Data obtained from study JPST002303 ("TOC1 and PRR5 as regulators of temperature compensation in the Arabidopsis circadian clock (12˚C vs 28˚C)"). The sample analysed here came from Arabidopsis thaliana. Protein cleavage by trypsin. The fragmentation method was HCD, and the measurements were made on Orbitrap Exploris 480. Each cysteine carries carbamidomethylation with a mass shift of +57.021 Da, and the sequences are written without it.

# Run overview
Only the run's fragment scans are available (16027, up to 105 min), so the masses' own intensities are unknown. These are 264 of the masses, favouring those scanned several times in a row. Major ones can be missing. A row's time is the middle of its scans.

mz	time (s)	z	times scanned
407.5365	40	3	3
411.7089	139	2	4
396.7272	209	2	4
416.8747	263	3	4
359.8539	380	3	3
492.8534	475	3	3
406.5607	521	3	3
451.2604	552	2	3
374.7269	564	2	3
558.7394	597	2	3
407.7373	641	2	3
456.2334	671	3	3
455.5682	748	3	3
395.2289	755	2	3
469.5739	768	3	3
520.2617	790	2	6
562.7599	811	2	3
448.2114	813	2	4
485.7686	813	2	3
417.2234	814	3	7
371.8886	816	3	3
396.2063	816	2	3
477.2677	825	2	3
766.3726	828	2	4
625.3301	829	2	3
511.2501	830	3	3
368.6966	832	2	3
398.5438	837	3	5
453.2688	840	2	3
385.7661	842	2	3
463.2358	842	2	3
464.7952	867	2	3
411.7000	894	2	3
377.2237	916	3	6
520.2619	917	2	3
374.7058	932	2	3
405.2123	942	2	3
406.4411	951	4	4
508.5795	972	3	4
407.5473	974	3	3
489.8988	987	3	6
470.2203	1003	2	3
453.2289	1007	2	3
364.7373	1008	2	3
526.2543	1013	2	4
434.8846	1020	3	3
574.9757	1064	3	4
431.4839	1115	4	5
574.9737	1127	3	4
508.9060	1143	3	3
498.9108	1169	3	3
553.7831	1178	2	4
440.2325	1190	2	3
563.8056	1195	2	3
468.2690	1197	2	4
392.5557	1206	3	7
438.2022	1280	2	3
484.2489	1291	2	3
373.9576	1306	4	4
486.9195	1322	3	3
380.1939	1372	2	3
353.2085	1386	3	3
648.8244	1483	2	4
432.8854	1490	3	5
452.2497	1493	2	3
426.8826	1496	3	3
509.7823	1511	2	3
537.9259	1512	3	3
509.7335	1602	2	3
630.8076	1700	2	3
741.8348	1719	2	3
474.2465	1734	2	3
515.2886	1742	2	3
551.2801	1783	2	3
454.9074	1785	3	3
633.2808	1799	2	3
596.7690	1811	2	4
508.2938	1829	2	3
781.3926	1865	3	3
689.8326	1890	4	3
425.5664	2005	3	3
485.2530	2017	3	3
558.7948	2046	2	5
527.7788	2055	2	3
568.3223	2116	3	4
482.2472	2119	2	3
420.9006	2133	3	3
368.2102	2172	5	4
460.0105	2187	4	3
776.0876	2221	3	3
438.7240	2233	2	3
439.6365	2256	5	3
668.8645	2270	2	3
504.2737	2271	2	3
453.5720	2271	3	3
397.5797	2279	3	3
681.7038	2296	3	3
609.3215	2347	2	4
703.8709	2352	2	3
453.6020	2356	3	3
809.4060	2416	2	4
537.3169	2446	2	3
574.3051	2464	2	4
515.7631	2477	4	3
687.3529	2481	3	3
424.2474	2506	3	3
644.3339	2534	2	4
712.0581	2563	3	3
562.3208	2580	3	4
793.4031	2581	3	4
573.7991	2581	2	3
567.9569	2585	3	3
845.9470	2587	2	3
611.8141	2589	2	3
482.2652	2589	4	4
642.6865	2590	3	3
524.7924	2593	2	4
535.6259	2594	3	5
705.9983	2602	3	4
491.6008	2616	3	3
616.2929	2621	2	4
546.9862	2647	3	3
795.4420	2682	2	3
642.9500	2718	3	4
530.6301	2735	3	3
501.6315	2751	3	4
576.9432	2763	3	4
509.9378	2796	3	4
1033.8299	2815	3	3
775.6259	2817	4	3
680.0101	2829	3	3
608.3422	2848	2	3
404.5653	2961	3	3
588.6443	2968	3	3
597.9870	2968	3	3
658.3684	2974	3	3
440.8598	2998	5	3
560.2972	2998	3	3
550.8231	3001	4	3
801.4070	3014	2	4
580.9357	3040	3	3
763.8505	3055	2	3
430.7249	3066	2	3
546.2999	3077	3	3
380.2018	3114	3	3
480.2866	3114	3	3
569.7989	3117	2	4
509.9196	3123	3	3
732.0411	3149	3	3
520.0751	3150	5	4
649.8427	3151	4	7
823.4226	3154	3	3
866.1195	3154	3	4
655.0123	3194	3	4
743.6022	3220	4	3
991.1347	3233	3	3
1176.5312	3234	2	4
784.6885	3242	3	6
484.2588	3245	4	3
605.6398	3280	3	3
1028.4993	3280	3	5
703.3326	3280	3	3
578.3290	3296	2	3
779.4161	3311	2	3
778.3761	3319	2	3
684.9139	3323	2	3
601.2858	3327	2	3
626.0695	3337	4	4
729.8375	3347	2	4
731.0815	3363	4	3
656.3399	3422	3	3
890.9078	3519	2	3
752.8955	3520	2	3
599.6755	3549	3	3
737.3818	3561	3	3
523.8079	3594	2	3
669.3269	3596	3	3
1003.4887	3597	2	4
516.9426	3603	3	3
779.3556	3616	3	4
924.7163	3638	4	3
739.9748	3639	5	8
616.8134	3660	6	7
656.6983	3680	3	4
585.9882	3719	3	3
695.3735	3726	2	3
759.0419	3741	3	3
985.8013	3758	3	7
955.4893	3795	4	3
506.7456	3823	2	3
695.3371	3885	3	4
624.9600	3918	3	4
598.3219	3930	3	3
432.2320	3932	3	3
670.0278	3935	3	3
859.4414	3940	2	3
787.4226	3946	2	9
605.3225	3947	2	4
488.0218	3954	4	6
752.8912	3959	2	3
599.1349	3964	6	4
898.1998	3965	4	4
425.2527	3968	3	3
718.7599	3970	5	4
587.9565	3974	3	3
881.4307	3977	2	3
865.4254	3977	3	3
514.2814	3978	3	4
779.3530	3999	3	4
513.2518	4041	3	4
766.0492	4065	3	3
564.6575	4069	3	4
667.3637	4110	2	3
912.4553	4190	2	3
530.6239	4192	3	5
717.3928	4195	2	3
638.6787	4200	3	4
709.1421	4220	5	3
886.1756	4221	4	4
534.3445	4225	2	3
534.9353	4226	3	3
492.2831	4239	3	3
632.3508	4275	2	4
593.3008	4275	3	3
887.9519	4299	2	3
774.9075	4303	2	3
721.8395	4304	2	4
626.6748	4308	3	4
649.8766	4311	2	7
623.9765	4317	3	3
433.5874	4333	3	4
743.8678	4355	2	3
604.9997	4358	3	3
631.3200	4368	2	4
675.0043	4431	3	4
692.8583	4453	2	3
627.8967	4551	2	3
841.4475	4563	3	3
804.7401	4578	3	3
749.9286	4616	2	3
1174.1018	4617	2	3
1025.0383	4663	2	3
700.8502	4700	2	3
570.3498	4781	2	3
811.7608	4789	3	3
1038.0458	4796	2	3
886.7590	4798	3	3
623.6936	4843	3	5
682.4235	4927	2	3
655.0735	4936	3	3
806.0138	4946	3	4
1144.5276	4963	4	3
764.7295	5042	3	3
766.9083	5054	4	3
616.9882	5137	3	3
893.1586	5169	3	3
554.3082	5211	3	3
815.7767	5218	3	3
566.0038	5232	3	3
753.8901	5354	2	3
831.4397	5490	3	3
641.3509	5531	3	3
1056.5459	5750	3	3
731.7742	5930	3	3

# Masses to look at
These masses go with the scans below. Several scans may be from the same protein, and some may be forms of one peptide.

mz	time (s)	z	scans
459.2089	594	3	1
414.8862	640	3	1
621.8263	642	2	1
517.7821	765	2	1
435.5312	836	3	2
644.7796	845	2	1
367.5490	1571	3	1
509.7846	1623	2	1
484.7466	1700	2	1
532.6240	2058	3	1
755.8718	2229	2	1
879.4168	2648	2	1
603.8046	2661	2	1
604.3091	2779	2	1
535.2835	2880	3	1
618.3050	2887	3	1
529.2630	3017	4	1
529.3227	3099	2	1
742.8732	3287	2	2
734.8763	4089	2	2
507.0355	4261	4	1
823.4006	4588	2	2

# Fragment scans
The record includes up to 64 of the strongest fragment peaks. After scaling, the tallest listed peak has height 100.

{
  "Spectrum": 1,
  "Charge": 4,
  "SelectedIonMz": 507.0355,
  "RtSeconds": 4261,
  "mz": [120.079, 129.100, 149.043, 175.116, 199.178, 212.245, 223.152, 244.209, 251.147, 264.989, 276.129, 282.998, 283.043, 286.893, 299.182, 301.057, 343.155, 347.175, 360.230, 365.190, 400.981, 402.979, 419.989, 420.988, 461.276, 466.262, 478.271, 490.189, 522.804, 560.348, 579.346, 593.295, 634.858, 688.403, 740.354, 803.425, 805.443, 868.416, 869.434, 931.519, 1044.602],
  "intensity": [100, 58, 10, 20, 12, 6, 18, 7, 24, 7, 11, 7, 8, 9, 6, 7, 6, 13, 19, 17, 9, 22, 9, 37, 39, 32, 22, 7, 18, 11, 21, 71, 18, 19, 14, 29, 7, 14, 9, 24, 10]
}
Peak assignments: 175.12 is y1, 360.23 is y3, 461.28 is y4, 560.35 is y5, 688.40 is y6, 803.43 is y7, 931.52 is y8, 466.26 is y8++, 1044.60 is y9, 522.80 is y9++, 579.35 is y10++, 251.15 is b2, 365.19 is b3, 478.27 is b4, 593.30 is b5, 868.42 is b7, 634.86 is y11-NH3++, 347.18 is b3-H2O, 223.15 is a2, 276.13 is int FQ, 343.16 is int NLD, 120.08 is immonium F
Shortlist:
- HLNLDFQLIKDQVTGKR (confidence 99%)
From: Large ribosomal subunit protein uL6x (RPL9D, Q9SZX9)

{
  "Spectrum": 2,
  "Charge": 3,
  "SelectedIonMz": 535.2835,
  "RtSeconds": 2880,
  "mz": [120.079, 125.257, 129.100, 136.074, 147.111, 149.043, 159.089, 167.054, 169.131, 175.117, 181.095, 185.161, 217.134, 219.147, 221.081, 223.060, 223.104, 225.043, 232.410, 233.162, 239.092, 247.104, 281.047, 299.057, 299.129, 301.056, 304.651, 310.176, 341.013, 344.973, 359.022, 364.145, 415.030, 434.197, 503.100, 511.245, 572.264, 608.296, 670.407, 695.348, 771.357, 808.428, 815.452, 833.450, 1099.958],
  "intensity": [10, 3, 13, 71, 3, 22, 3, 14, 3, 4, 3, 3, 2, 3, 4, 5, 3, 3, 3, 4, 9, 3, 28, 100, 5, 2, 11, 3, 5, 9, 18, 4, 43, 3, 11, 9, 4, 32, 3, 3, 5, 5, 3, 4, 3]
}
Peak assignments: 147.11 is y1, 310.18 is y2, 511.25 is y4, 608.30 is y5, 304.65 is y5++, 771.36 is y6, 670.41 is b6, 129.10 is y1-H2O, 815.45 is b7-H2O, 299.13 is int PSN, 136.07 is immonium Y
Shortlist:
- VKEILSYYPSNYK (confidence 99%)
From: Cullin-1 (AT9943_LOCUS14653, A0A7G2EVP4)

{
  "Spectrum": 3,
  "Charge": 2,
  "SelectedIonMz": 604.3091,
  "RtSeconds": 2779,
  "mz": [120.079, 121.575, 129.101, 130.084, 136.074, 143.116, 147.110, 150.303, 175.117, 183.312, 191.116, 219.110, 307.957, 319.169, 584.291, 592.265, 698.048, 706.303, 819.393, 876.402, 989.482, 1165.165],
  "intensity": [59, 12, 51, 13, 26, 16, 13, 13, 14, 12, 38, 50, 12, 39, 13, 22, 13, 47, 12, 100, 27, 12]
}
Peak assignments: 175.12 is y1, 319.17 is y3, 592.27 is y6, 706.30 is y7, 819.39 is y8, 876.40 is y9, 989.48 is y10, 219.11 is b2, 191.12 is a2, 120.08 is immonium F
Shortlist:
- FAIGLNSADGSR (confidence 99%)
From: Proline-rich spliceosome-associated (PSP) family protein / zinc knuckle (CCHC-type) family protein (MBB18.15, Q93YW4)

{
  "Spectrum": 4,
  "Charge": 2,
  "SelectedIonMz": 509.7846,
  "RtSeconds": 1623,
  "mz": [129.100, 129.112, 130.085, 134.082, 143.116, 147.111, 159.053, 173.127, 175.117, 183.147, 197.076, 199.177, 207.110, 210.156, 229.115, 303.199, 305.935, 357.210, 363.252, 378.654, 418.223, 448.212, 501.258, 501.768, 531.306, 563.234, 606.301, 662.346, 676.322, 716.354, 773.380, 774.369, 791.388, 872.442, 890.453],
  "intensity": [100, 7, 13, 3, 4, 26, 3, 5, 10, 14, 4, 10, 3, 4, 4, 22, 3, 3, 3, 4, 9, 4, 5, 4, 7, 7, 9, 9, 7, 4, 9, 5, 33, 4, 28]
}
Peak assignments: 147.11 is y1, 303.20 is y3, 418.22 is y4, 531.31 is y5, 662.35 is y6, 791.39 is y7, 890.45 is y8, 357.21 is b3, 716.35 is b6, 773.38 is b7, 872.44 is b8, 129.10 is y1-H2O, 130.09 is y1-NH3, 774.37 is y7-NH3, 210.16 is b2-H2O, 501.26 is p-NH3++, 229.12 is int VE
Shortlist:
- KVEMLDGVK (confidence 99%)
From: Large ribosomal subunit protein uL6x (RPL9D, Q9SZX9)

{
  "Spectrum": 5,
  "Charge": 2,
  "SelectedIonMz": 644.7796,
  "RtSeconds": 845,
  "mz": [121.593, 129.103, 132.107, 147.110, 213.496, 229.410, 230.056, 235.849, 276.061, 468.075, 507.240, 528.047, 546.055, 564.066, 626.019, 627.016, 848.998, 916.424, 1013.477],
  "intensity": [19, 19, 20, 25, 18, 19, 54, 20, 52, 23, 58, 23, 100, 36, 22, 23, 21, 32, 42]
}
Peak assignments: 147.11 is y1, 916.42 is y8, 1013.48 is y9, 276.06 is b2, 129.10 is y1-H2O
Shortlist:
- CDPAGHFYGHK (confidence 90%)
From: Proteasome subunit alpha type-6-B (PAA2, O81147) (or a close relative)

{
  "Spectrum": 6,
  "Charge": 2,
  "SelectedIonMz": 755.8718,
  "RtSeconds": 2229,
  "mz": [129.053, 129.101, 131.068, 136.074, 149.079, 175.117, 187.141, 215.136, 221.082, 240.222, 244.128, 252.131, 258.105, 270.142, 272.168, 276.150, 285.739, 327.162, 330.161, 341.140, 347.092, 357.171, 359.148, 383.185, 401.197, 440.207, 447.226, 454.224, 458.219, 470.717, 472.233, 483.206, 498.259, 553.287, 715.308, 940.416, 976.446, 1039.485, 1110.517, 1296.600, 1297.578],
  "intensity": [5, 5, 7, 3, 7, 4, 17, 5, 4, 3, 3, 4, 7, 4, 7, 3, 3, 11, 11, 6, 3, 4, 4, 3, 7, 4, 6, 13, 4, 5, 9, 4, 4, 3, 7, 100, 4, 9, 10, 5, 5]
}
Peak assignments: 175.12 is y1, 272.17 is y2, 498.26 is y4, 715.31 is y6, 940.42 is y8, 470.72 is y8++, 1039.49 is y9, 215.14 is b2, 330.16 is b3, 401.20 is b4, 472.23 is b5, 1110.52 is b11, 383.19 is b4-H2O, 454.22 is b5-H2O, 553.29 is b6-H2O, 187.14 is a2, 258.11 is int DAA, 357.17 is int DAAV
Shortlist:
- TLDAAVPQGCPEPR (confidence 99%)
From: MATH domain-containing protein (AXX17_At2g21090, A0A384KF20)

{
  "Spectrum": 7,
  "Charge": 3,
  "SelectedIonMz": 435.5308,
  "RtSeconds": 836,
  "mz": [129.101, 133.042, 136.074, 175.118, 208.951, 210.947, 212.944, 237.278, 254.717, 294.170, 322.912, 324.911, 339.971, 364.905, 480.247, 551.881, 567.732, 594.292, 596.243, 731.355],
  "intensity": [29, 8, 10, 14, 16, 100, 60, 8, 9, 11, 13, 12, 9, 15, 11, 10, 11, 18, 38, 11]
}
Peak assignments: 175.12 is y1, 480.25 is y4, 594.29 is y5, 731.36 is y6, 567.73 is y9++, 596.24 is y10++, 133.04 is immonium C(cam)
Shortlist:
- IGCNEHNFASR (confidence 99%)
From: At3g15680 (At3g15680, Q9LW11)

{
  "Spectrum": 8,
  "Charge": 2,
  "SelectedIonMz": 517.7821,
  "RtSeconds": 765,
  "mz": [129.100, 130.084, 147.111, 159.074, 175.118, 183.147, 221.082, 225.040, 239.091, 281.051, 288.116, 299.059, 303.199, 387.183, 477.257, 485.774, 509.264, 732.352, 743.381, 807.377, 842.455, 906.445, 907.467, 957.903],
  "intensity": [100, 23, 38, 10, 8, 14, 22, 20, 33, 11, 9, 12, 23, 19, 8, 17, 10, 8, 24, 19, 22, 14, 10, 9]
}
Relative to scan 4, the neutral mass is about 16.00 Da heavier. Recurring here: that scan's y1 and y3. Moved by the same mass: scan 4's b6 to 732.35, y7 to 807.38, y8 to 906.45.
Peak assignments: 147.11 is y1, 303.20 is y3, 807.38 is y7, 906.45 is y8, 732.35 is b6, 129.10 is y1-H2O, 130.08 is y1-NH3, 743.38 is y7-CH4SO, 842.46 is y8-CH4SO, 485.77 is p-CH4SO++, 509.26 is p-NH3++
Shortlist:
- KVEM(ox)LDGVK (confidence 99%)
From: Large ribosomal subunit protein uL6x (RPL9D, Q9SZX9)

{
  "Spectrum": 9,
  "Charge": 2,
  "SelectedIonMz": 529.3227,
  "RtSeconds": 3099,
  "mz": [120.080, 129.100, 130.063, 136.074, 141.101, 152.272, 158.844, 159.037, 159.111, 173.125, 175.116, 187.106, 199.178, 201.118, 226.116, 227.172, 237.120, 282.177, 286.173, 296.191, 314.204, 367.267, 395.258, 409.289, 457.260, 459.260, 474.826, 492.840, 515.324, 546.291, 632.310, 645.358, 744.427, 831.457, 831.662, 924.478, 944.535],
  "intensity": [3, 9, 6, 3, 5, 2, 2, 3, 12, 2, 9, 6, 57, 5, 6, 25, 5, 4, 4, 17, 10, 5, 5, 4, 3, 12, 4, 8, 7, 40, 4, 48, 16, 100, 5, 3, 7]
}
Peak assignments: 175.12 is y1, 459.26 is y4, 546.29 is y5, 645.36 is y6, 744.43 is y7, 831.46 is y8, 944.54 is y9, 227.17 is b2, 314.20 is b3, 296.19 is b3-H2O, 395.26 is b4-H2O, 199.18 is a2, 159.11 is int SV-CO, 173.13 is int LS-CO, 187.11 is int SV, 201.12 is int LS, 286.17 is int SVV
Shortlist:
- LLSVVSGLNR (confidence 99%)
From: Plastid-lipid-associated protein 6, chloroplastic (PAP6, Q9LW57)

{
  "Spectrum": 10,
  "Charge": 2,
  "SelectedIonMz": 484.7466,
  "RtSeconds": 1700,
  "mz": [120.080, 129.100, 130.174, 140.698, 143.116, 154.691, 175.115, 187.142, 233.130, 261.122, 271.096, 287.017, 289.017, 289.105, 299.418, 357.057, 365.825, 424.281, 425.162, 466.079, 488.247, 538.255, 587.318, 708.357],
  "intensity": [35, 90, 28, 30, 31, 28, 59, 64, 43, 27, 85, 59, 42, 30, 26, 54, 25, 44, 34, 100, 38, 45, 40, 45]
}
Peak assignments: 538.26 is y4, 708.36 is y6, 261.12 is b2, 233.13 is a2
Shortlist:
- M(ox)LAVAYER (confidence 90%)
From: Exocyst complex component SEC10a (SEC10a, X5JA13) (or a close relative)

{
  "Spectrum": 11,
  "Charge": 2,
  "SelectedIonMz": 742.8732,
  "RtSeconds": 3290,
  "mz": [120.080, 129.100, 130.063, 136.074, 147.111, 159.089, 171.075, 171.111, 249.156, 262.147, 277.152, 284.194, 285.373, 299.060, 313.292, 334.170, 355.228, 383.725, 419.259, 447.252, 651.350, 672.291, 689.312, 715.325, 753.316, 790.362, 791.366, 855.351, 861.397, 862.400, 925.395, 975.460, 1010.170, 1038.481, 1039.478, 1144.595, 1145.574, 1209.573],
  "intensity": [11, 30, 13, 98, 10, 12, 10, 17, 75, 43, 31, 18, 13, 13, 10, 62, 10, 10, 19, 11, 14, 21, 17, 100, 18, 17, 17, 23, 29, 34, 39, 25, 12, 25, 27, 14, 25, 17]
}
Peak assignments: 262.15 is y2, 753.32 is y7, 925.40 is y9, 1038.48 is y10, 277.15 is b2, 334.17 is b3, 447.25 is b4, 689.31 is y7-CH4SO, 790.36 is y8-CH4SO, 861.40 is y9-CH4SO, 249.16 is a2, 419.26 is a4, 171.11 is int LG, 284.19 is int LGL, 355.23 is int GLLA, 136.07 is immonium Y, 791.37 is y8-CH4SO isotope, 1039.48 is y10 isotope
Shortlist:
- YLGLLATGM(ox)TADSR (confidence 90%)
From: Proteasome subunit alpha type-6-B (PAA2, O81147)

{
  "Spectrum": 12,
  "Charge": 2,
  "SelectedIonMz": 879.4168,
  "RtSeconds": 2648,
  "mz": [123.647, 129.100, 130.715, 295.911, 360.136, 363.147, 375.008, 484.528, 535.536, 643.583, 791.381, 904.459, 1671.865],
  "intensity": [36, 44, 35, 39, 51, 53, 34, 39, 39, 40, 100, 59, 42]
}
Peak assignments: 791.38 is y7, 904.46 is y8, 360.14 is b3
Shortlist:
- TEEIDEHLTAISERD (confidence 60%)
From: Proteasome subunit alpha type-6-B (PAA2, O81147), if the peptide is right

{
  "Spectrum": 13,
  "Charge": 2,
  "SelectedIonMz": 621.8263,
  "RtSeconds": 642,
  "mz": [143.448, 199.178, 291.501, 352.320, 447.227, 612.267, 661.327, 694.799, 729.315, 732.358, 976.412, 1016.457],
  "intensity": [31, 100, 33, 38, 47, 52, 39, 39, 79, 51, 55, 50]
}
Peak assignments: 729.32 is y6, 1016.46 is y9, 199.18 is a2
Shortlist:
- IISTVSSENHR (confidence 60%)
From: Actin-related protein 7 (ARP7, Q8L4Y5), if the peptide is right

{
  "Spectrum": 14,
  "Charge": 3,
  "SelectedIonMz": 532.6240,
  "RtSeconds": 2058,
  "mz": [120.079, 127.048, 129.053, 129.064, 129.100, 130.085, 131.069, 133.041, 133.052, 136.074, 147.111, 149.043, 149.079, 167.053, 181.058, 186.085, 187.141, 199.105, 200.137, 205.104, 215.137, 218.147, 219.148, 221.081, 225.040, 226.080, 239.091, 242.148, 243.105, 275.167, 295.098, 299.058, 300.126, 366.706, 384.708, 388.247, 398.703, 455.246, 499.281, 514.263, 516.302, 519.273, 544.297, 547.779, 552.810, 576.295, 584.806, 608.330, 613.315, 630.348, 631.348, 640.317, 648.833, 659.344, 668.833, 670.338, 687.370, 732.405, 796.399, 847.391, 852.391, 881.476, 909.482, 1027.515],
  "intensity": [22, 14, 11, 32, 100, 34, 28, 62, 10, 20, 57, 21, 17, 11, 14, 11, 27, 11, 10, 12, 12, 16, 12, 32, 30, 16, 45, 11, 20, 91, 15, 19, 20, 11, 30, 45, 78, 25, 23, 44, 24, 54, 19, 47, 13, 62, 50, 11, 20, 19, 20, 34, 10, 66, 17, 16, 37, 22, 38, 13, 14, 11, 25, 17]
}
Peak assignments: 147.11 is y1, 218.15 is y2, 796.40 is y7, 398.70 is y7++, 909.48 is y8, 455.25 is y8++, 687.37 is b7, 129.10 is y1-H2O, 130.09 is y1-NH3, 200.14 is y2-H2O, 670.34 is b7-NH3, 120.08 is immonium F, 133.04 is immonium C(cam)
Shortlist:
- KPLSSSSLFLCSAAK (confidence 90%)
From: Cryptochrome DASH, chloroplastic/mitochondrial (CRYD, Q84KJ5)

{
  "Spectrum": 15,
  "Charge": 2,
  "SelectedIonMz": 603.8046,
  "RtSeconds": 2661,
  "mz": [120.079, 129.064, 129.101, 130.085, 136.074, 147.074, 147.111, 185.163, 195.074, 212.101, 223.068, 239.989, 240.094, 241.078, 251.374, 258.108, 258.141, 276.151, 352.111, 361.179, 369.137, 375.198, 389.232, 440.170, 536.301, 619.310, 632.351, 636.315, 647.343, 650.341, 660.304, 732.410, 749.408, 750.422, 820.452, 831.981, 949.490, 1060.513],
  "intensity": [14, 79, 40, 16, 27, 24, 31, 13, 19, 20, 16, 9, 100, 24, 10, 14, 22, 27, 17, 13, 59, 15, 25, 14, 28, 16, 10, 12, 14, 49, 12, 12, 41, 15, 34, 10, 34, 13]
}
Peak assignments: 147.11 is y1, 276.15 is y2, 389.23 is y3, 536.30 is y4, 650.34 is y5, 749.41 is y6, 820.45 is y7, 949.49 is y8, 258.11 is b2, 129.10 is y1-H2O, 130.09 is y1-NH3, 258.14 is y2-H2O, 1060.51 is y9-NH3, 240.09 is b2-H2O, 241.08 is b2-NH3, 369.14 is b3-H2O, 440.17 is b4-H2O, 361.18 is int VNF, 375.20 is int NFL, 120.08 is immonium F
Shortlist:
- EQEAVNFLEK (confidence 99%)
From: Proteasome subunit alpha type-6-B (PAA2, O81147) (or a close relative)

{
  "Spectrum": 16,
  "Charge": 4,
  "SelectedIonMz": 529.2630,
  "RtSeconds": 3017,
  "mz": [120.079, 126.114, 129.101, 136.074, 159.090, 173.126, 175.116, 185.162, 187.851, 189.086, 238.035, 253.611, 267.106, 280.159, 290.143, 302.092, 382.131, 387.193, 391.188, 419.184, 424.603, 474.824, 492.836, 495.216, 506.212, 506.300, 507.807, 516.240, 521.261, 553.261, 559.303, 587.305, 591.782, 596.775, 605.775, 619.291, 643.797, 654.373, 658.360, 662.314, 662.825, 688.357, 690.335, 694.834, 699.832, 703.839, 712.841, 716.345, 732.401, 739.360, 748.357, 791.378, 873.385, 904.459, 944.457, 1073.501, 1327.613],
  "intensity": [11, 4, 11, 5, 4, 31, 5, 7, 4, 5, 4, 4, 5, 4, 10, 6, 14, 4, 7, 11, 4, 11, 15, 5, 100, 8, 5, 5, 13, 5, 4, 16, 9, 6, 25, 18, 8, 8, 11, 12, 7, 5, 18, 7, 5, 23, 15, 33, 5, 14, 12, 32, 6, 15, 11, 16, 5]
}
Peak assignments: 290.14 is y2, 419.18 is y3, 506.21 is y4, 253.61 is y4++, 619.29 is y5, 690.34 is y6, 791.38 is y7, 904.46 is y8, 521.26 is y9++, 699.83 is y12++, 587.31 is b5, 716.35 is b6, 944.46 is b8, 1073.50 is b9, 605.78 is b10++, 662.31 is b11++, 712.84 is b12++, 748.36 is b13++, 387.19 is y7-H2O++, 596.78 is b10-H2O++, 703.84 is b12-H2O++, 739.36 is b13-H2O++, 173.13 is a2, 688.36 is a6, 267.11 is int EH, 382.13 is int DEH
Shortlist:
- SLRTEEIDEHLTAISERD (confidence 99%)
From: Proteasome subunit alpha type-6-B (PAA2, O81147)

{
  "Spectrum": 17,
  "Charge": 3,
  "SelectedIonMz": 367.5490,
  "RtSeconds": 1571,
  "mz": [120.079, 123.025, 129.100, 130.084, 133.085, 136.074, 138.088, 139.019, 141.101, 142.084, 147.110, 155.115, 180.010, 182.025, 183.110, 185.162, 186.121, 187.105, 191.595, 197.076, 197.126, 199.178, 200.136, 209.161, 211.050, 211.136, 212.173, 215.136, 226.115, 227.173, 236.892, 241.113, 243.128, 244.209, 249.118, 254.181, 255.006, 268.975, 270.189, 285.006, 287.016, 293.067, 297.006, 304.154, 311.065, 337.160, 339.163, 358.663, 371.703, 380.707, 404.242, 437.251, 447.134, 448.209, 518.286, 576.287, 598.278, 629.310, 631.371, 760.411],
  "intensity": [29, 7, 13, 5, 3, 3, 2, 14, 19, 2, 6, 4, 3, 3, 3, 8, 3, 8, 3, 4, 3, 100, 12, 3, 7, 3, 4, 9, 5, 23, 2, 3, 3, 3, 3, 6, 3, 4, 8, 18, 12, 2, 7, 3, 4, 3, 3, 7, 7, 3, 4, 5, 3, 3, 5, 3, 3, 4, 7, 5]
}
Peak assignments: 147.11 is y1, 404.24 is y3, 518.29 is y4, 631.37 is y5, 760.41 is y6, 380.71 is y6++, 437.25 is y7++, 129.10 is y1-H2O, 130.08 is y1-NH3, 371.70 is y6-H2O++, 200.14 is a2
Shortlist:
- NILEINKEK (confidence 90%)
From: Delta(24)-sterol reductase (DIM, Q39085)

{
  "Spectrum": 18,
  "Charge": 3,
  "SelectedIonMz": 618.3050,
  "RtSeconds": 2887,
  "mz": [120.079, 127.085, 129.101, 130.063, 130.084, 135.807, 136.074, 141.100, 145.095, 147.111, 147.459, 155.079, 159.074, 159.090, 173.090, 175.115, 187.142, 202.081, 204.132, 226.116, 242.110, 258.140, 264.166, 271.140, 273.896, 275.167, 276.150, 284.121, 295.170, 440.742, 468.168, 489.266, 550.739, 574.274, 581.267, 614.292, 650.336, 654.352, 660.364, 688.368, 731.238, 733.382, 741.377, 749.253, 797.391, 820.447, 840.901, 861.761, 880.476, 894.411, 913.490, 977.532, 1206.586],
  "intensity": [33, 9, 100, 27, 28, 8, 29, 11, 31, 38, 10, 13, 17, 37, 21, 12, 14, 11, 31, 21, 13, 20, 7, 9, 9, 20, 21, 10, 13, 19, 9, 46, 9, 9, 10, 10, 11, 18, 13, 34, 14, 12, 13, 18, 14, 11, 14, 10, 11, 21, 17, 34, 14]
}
Compared with scan 15, this peptide measures about 646.30 Da heavier. Shared peaks include scan 15's y1, y2, y5 and y7.
Peak assignments: 147.11 is y1, 276.15 is y2, 650.34 is y5, 820.45 is y7, 1206.59 is y10, 797.39 is y14++, 840.90 is y15++, 173.09 is b2, 129.10 is y1-H2O, 130.08 is y1-NH3, 258.14 is y2-H2O, 155.08 is b2-H2O, 242.11 is b3-H2O, 145.10 is a2, 120.08 is immonium F
Shortlist:
- ATSAGMKEQEAVNFLEK (confidence 90%)
From: Proteasome subunit alpha type-6-B (PAA2, O81147) (or a close relative)

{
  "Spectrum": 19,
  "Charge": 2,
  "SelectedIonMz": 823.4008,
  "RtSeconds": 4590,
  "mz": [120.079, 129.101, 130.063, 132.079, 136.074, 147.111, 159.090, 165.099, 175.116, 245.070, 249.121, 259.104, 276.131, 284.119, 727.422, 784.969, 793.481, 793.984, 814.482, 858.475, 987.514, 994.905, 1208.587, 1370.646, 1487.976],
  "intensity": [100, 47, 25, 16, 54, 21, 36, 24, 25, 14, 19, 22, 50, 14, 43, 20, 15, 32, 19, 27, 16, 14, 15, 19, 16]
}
Peak assignments: 147.11 is y1, 727.42 is y7, 858.48 is y8, 987.51 is y9, 1370.65 is y12, 276.13 is b2, 129.10 is y1-H2O, 259.10 is b2-NH3, 284.12 is int PAD, 120.08 is immonium F, 136.07 is immonium Y
Shortlist:
- FQYGYEMPADILAK (confidence 90%)
From: Proteasome subunit alpha type-6-B (PAA2, O81147)

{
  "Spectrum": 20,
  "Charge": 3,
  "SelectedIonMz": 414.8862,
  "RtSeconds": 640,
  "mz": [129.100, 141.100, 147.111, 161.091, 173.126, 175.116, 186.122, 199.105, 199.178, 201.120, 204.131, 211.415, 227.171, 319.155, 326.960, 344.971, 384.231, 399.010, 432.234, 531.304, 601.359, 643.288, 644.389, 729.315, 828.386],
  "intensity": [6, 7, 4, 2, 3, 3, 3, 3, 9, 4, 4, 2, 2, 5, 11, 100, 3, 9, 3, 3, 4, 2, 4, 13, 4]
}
Peak assignments: 175.12 is y1, 729.32 is y6, 828.39 is y7, 227.17 is b2, 199.18 is a2
Shortlist:
- IISTVSSENHR (confidence 95%)
From: Actin-related protein 7 (ARP7, Q8L4Y5)

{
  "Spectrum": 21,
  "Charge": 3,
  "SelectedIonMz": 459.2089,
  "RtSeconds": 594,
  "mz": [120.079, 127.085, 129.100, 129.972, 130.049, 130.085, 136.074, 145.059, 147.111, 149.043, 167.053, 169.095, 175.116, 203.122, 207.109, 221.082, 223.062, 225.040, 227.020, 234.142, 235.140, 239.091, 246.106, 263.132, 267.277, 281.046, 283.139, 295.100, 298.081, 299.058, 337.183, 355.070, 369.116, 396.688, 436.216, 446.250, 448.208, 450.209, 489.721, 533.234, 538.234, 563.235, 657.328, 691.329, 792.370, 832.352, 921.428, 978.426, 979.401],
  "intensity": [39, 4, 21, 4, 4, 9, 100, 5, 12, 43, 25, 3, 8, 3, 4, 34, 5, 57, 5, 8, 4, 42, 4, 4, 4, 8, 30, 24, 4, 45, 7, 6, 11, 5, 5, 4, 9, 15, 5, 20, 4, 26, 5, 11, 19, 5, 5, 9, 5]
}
Peak assignments: 147.11 is y1, 234.14 is y2, 691.33 is y6, 792.37 is y7, 396.69 is y7++, 921.43 is y8, 978.43 is y9, 489.72 is y9++, 533.23 is y10++, 129.10 is y1-H2O, 130.09 is y1-NH3, 283.14 is a2, 120.08 is immonium F, 136.07 is immonium Y
Shortlist:
- YFSGETGDRESK (confidence 99%)
From: Protein ABCI7, chloroplastic (ABCI7, Q9LQK7)

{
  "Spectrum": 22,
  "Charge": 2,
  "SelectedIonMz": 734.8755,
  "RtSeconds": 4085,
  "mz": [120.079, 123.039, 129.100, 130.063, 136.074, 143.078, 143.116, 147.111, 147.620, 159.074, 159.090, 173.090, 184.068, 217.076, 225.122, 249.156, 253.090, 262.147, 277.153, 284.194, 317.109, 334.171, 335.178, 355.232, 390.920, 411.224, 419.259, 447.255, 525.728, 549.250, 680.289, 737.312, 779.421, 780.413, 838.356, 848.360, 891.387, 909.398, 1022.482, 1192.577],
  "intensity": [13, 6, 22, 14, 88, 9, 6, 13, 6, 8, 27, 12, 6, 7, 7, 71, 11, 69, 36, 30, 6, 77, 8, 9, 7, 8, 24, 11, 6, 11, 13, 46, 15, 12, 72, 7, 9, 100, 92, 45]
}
Relative to scan 11, the neutral mass is about 16.00 Da lighter. Shared peaks include that scan's b2, b3, b4 and y2. Moved by the same mass: that scan's y7 to 737.31, y9 to 909.40, y10 to 1022.48.
Peak assignments: 262.15 is y2, 549.25 is y5, 680.29 is y6, 737.31 is y7, 838.36 is y8, 909.40 is y9, 1022.48 is y10, 1192.58 is y12, 277.15 is b2, 334.17 is b3, 447.26 is b4, 891.39 is y9-H2O, 249.16 is a2, 419.26 is a4, 159.07 is int TG, 173.09 is int AT, 284.19 is int LGL, 355.23 is int GLLA, 136.07 is immonium Y
Shortlist:
- YLGLLATGMTADSR (confidence 99%)
From: Proteasome subunit alpha type-6-B (PAA2, O81147)

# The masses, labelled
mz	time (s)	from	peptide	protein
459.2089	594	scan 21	YFSGETGDRESK	ABCI7
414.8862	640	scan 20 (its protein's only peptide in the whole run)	IISTVSSENHR	ARP7 (rests on one peptide)
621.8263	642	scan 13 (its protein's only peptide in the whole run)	IISTVSSENHR (uncertain)	ARP7, if the peptide is right (rests on one peptide)
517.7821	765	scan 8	KVEM(ox)LDGVK	RPL9D
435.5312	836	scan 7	IGCNEHNFASR	At3g15680 (Q9LW11)
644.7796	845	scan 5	CDPAGHFYGHK	PAA2 (or a close relative)
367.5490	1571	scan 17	NILEINKEK	DIM
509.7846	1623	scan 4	KVEMLDGVK	RPL9D
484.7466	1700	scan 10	M(ox)LAVAYER	SEC10a (or a close relative)
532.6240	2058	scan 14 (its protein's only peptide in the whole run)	KPLSSSSLFLCSAAK	CRYD (rests on one peptide)
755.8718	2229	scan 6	TLDAAVPQGCPEPR	MATH domain-containing protein (A0A384KF20)
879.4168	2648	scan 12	TEEIDEHLTAISERD (uncertain)	PAA2, if the peptide is right
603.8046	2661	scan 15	EQEAVNFLEK	PAA2 (or a close relative)
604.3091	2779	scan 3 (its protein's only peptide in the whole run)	FAIGLNSADGSR	MBB18.15 (rests on one peptide)
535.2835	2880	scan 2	VKEILSYYPSNYK	Cullin-1 (A0A7G2EVP4)
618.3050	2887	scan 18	ATSAGMKEQEAVNFLEK	PAA2 (or a close relative)
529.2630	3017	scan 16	SLRTEEIDEHLTAISERD	PAA2
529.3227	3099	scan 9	LLSVVSGLNR	PAP6
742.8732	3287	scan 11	YLGLLATGM(ox)TADSR	PAA2
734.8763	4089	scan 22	YLGLLATGMTADSR	PAA2
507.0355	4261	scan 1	HLNLDFQLIKDQVTGKR	RPL9D
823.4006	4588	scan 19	FQYGYEMPADILAK	PAA2

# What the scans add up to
- Scans 1, 4 and 8: 2 peptides of Large ribosomal subunit protein uL6x (RPL9D, Q9SZX9). These scans cover residues 40-56 and 128-136 of its 194 residues.
- Scans 5, 11, 15, 16, 18, 19 and 22: 6 peptides of Proteasome subunit alpha type-6-B (PAA2, O81147). These scans cover residues 75-88, 103-116, 154-181 and 229-246 of its 246 residues. 3 of the peptides could also come from a close relative. Scan 12 may belong here too.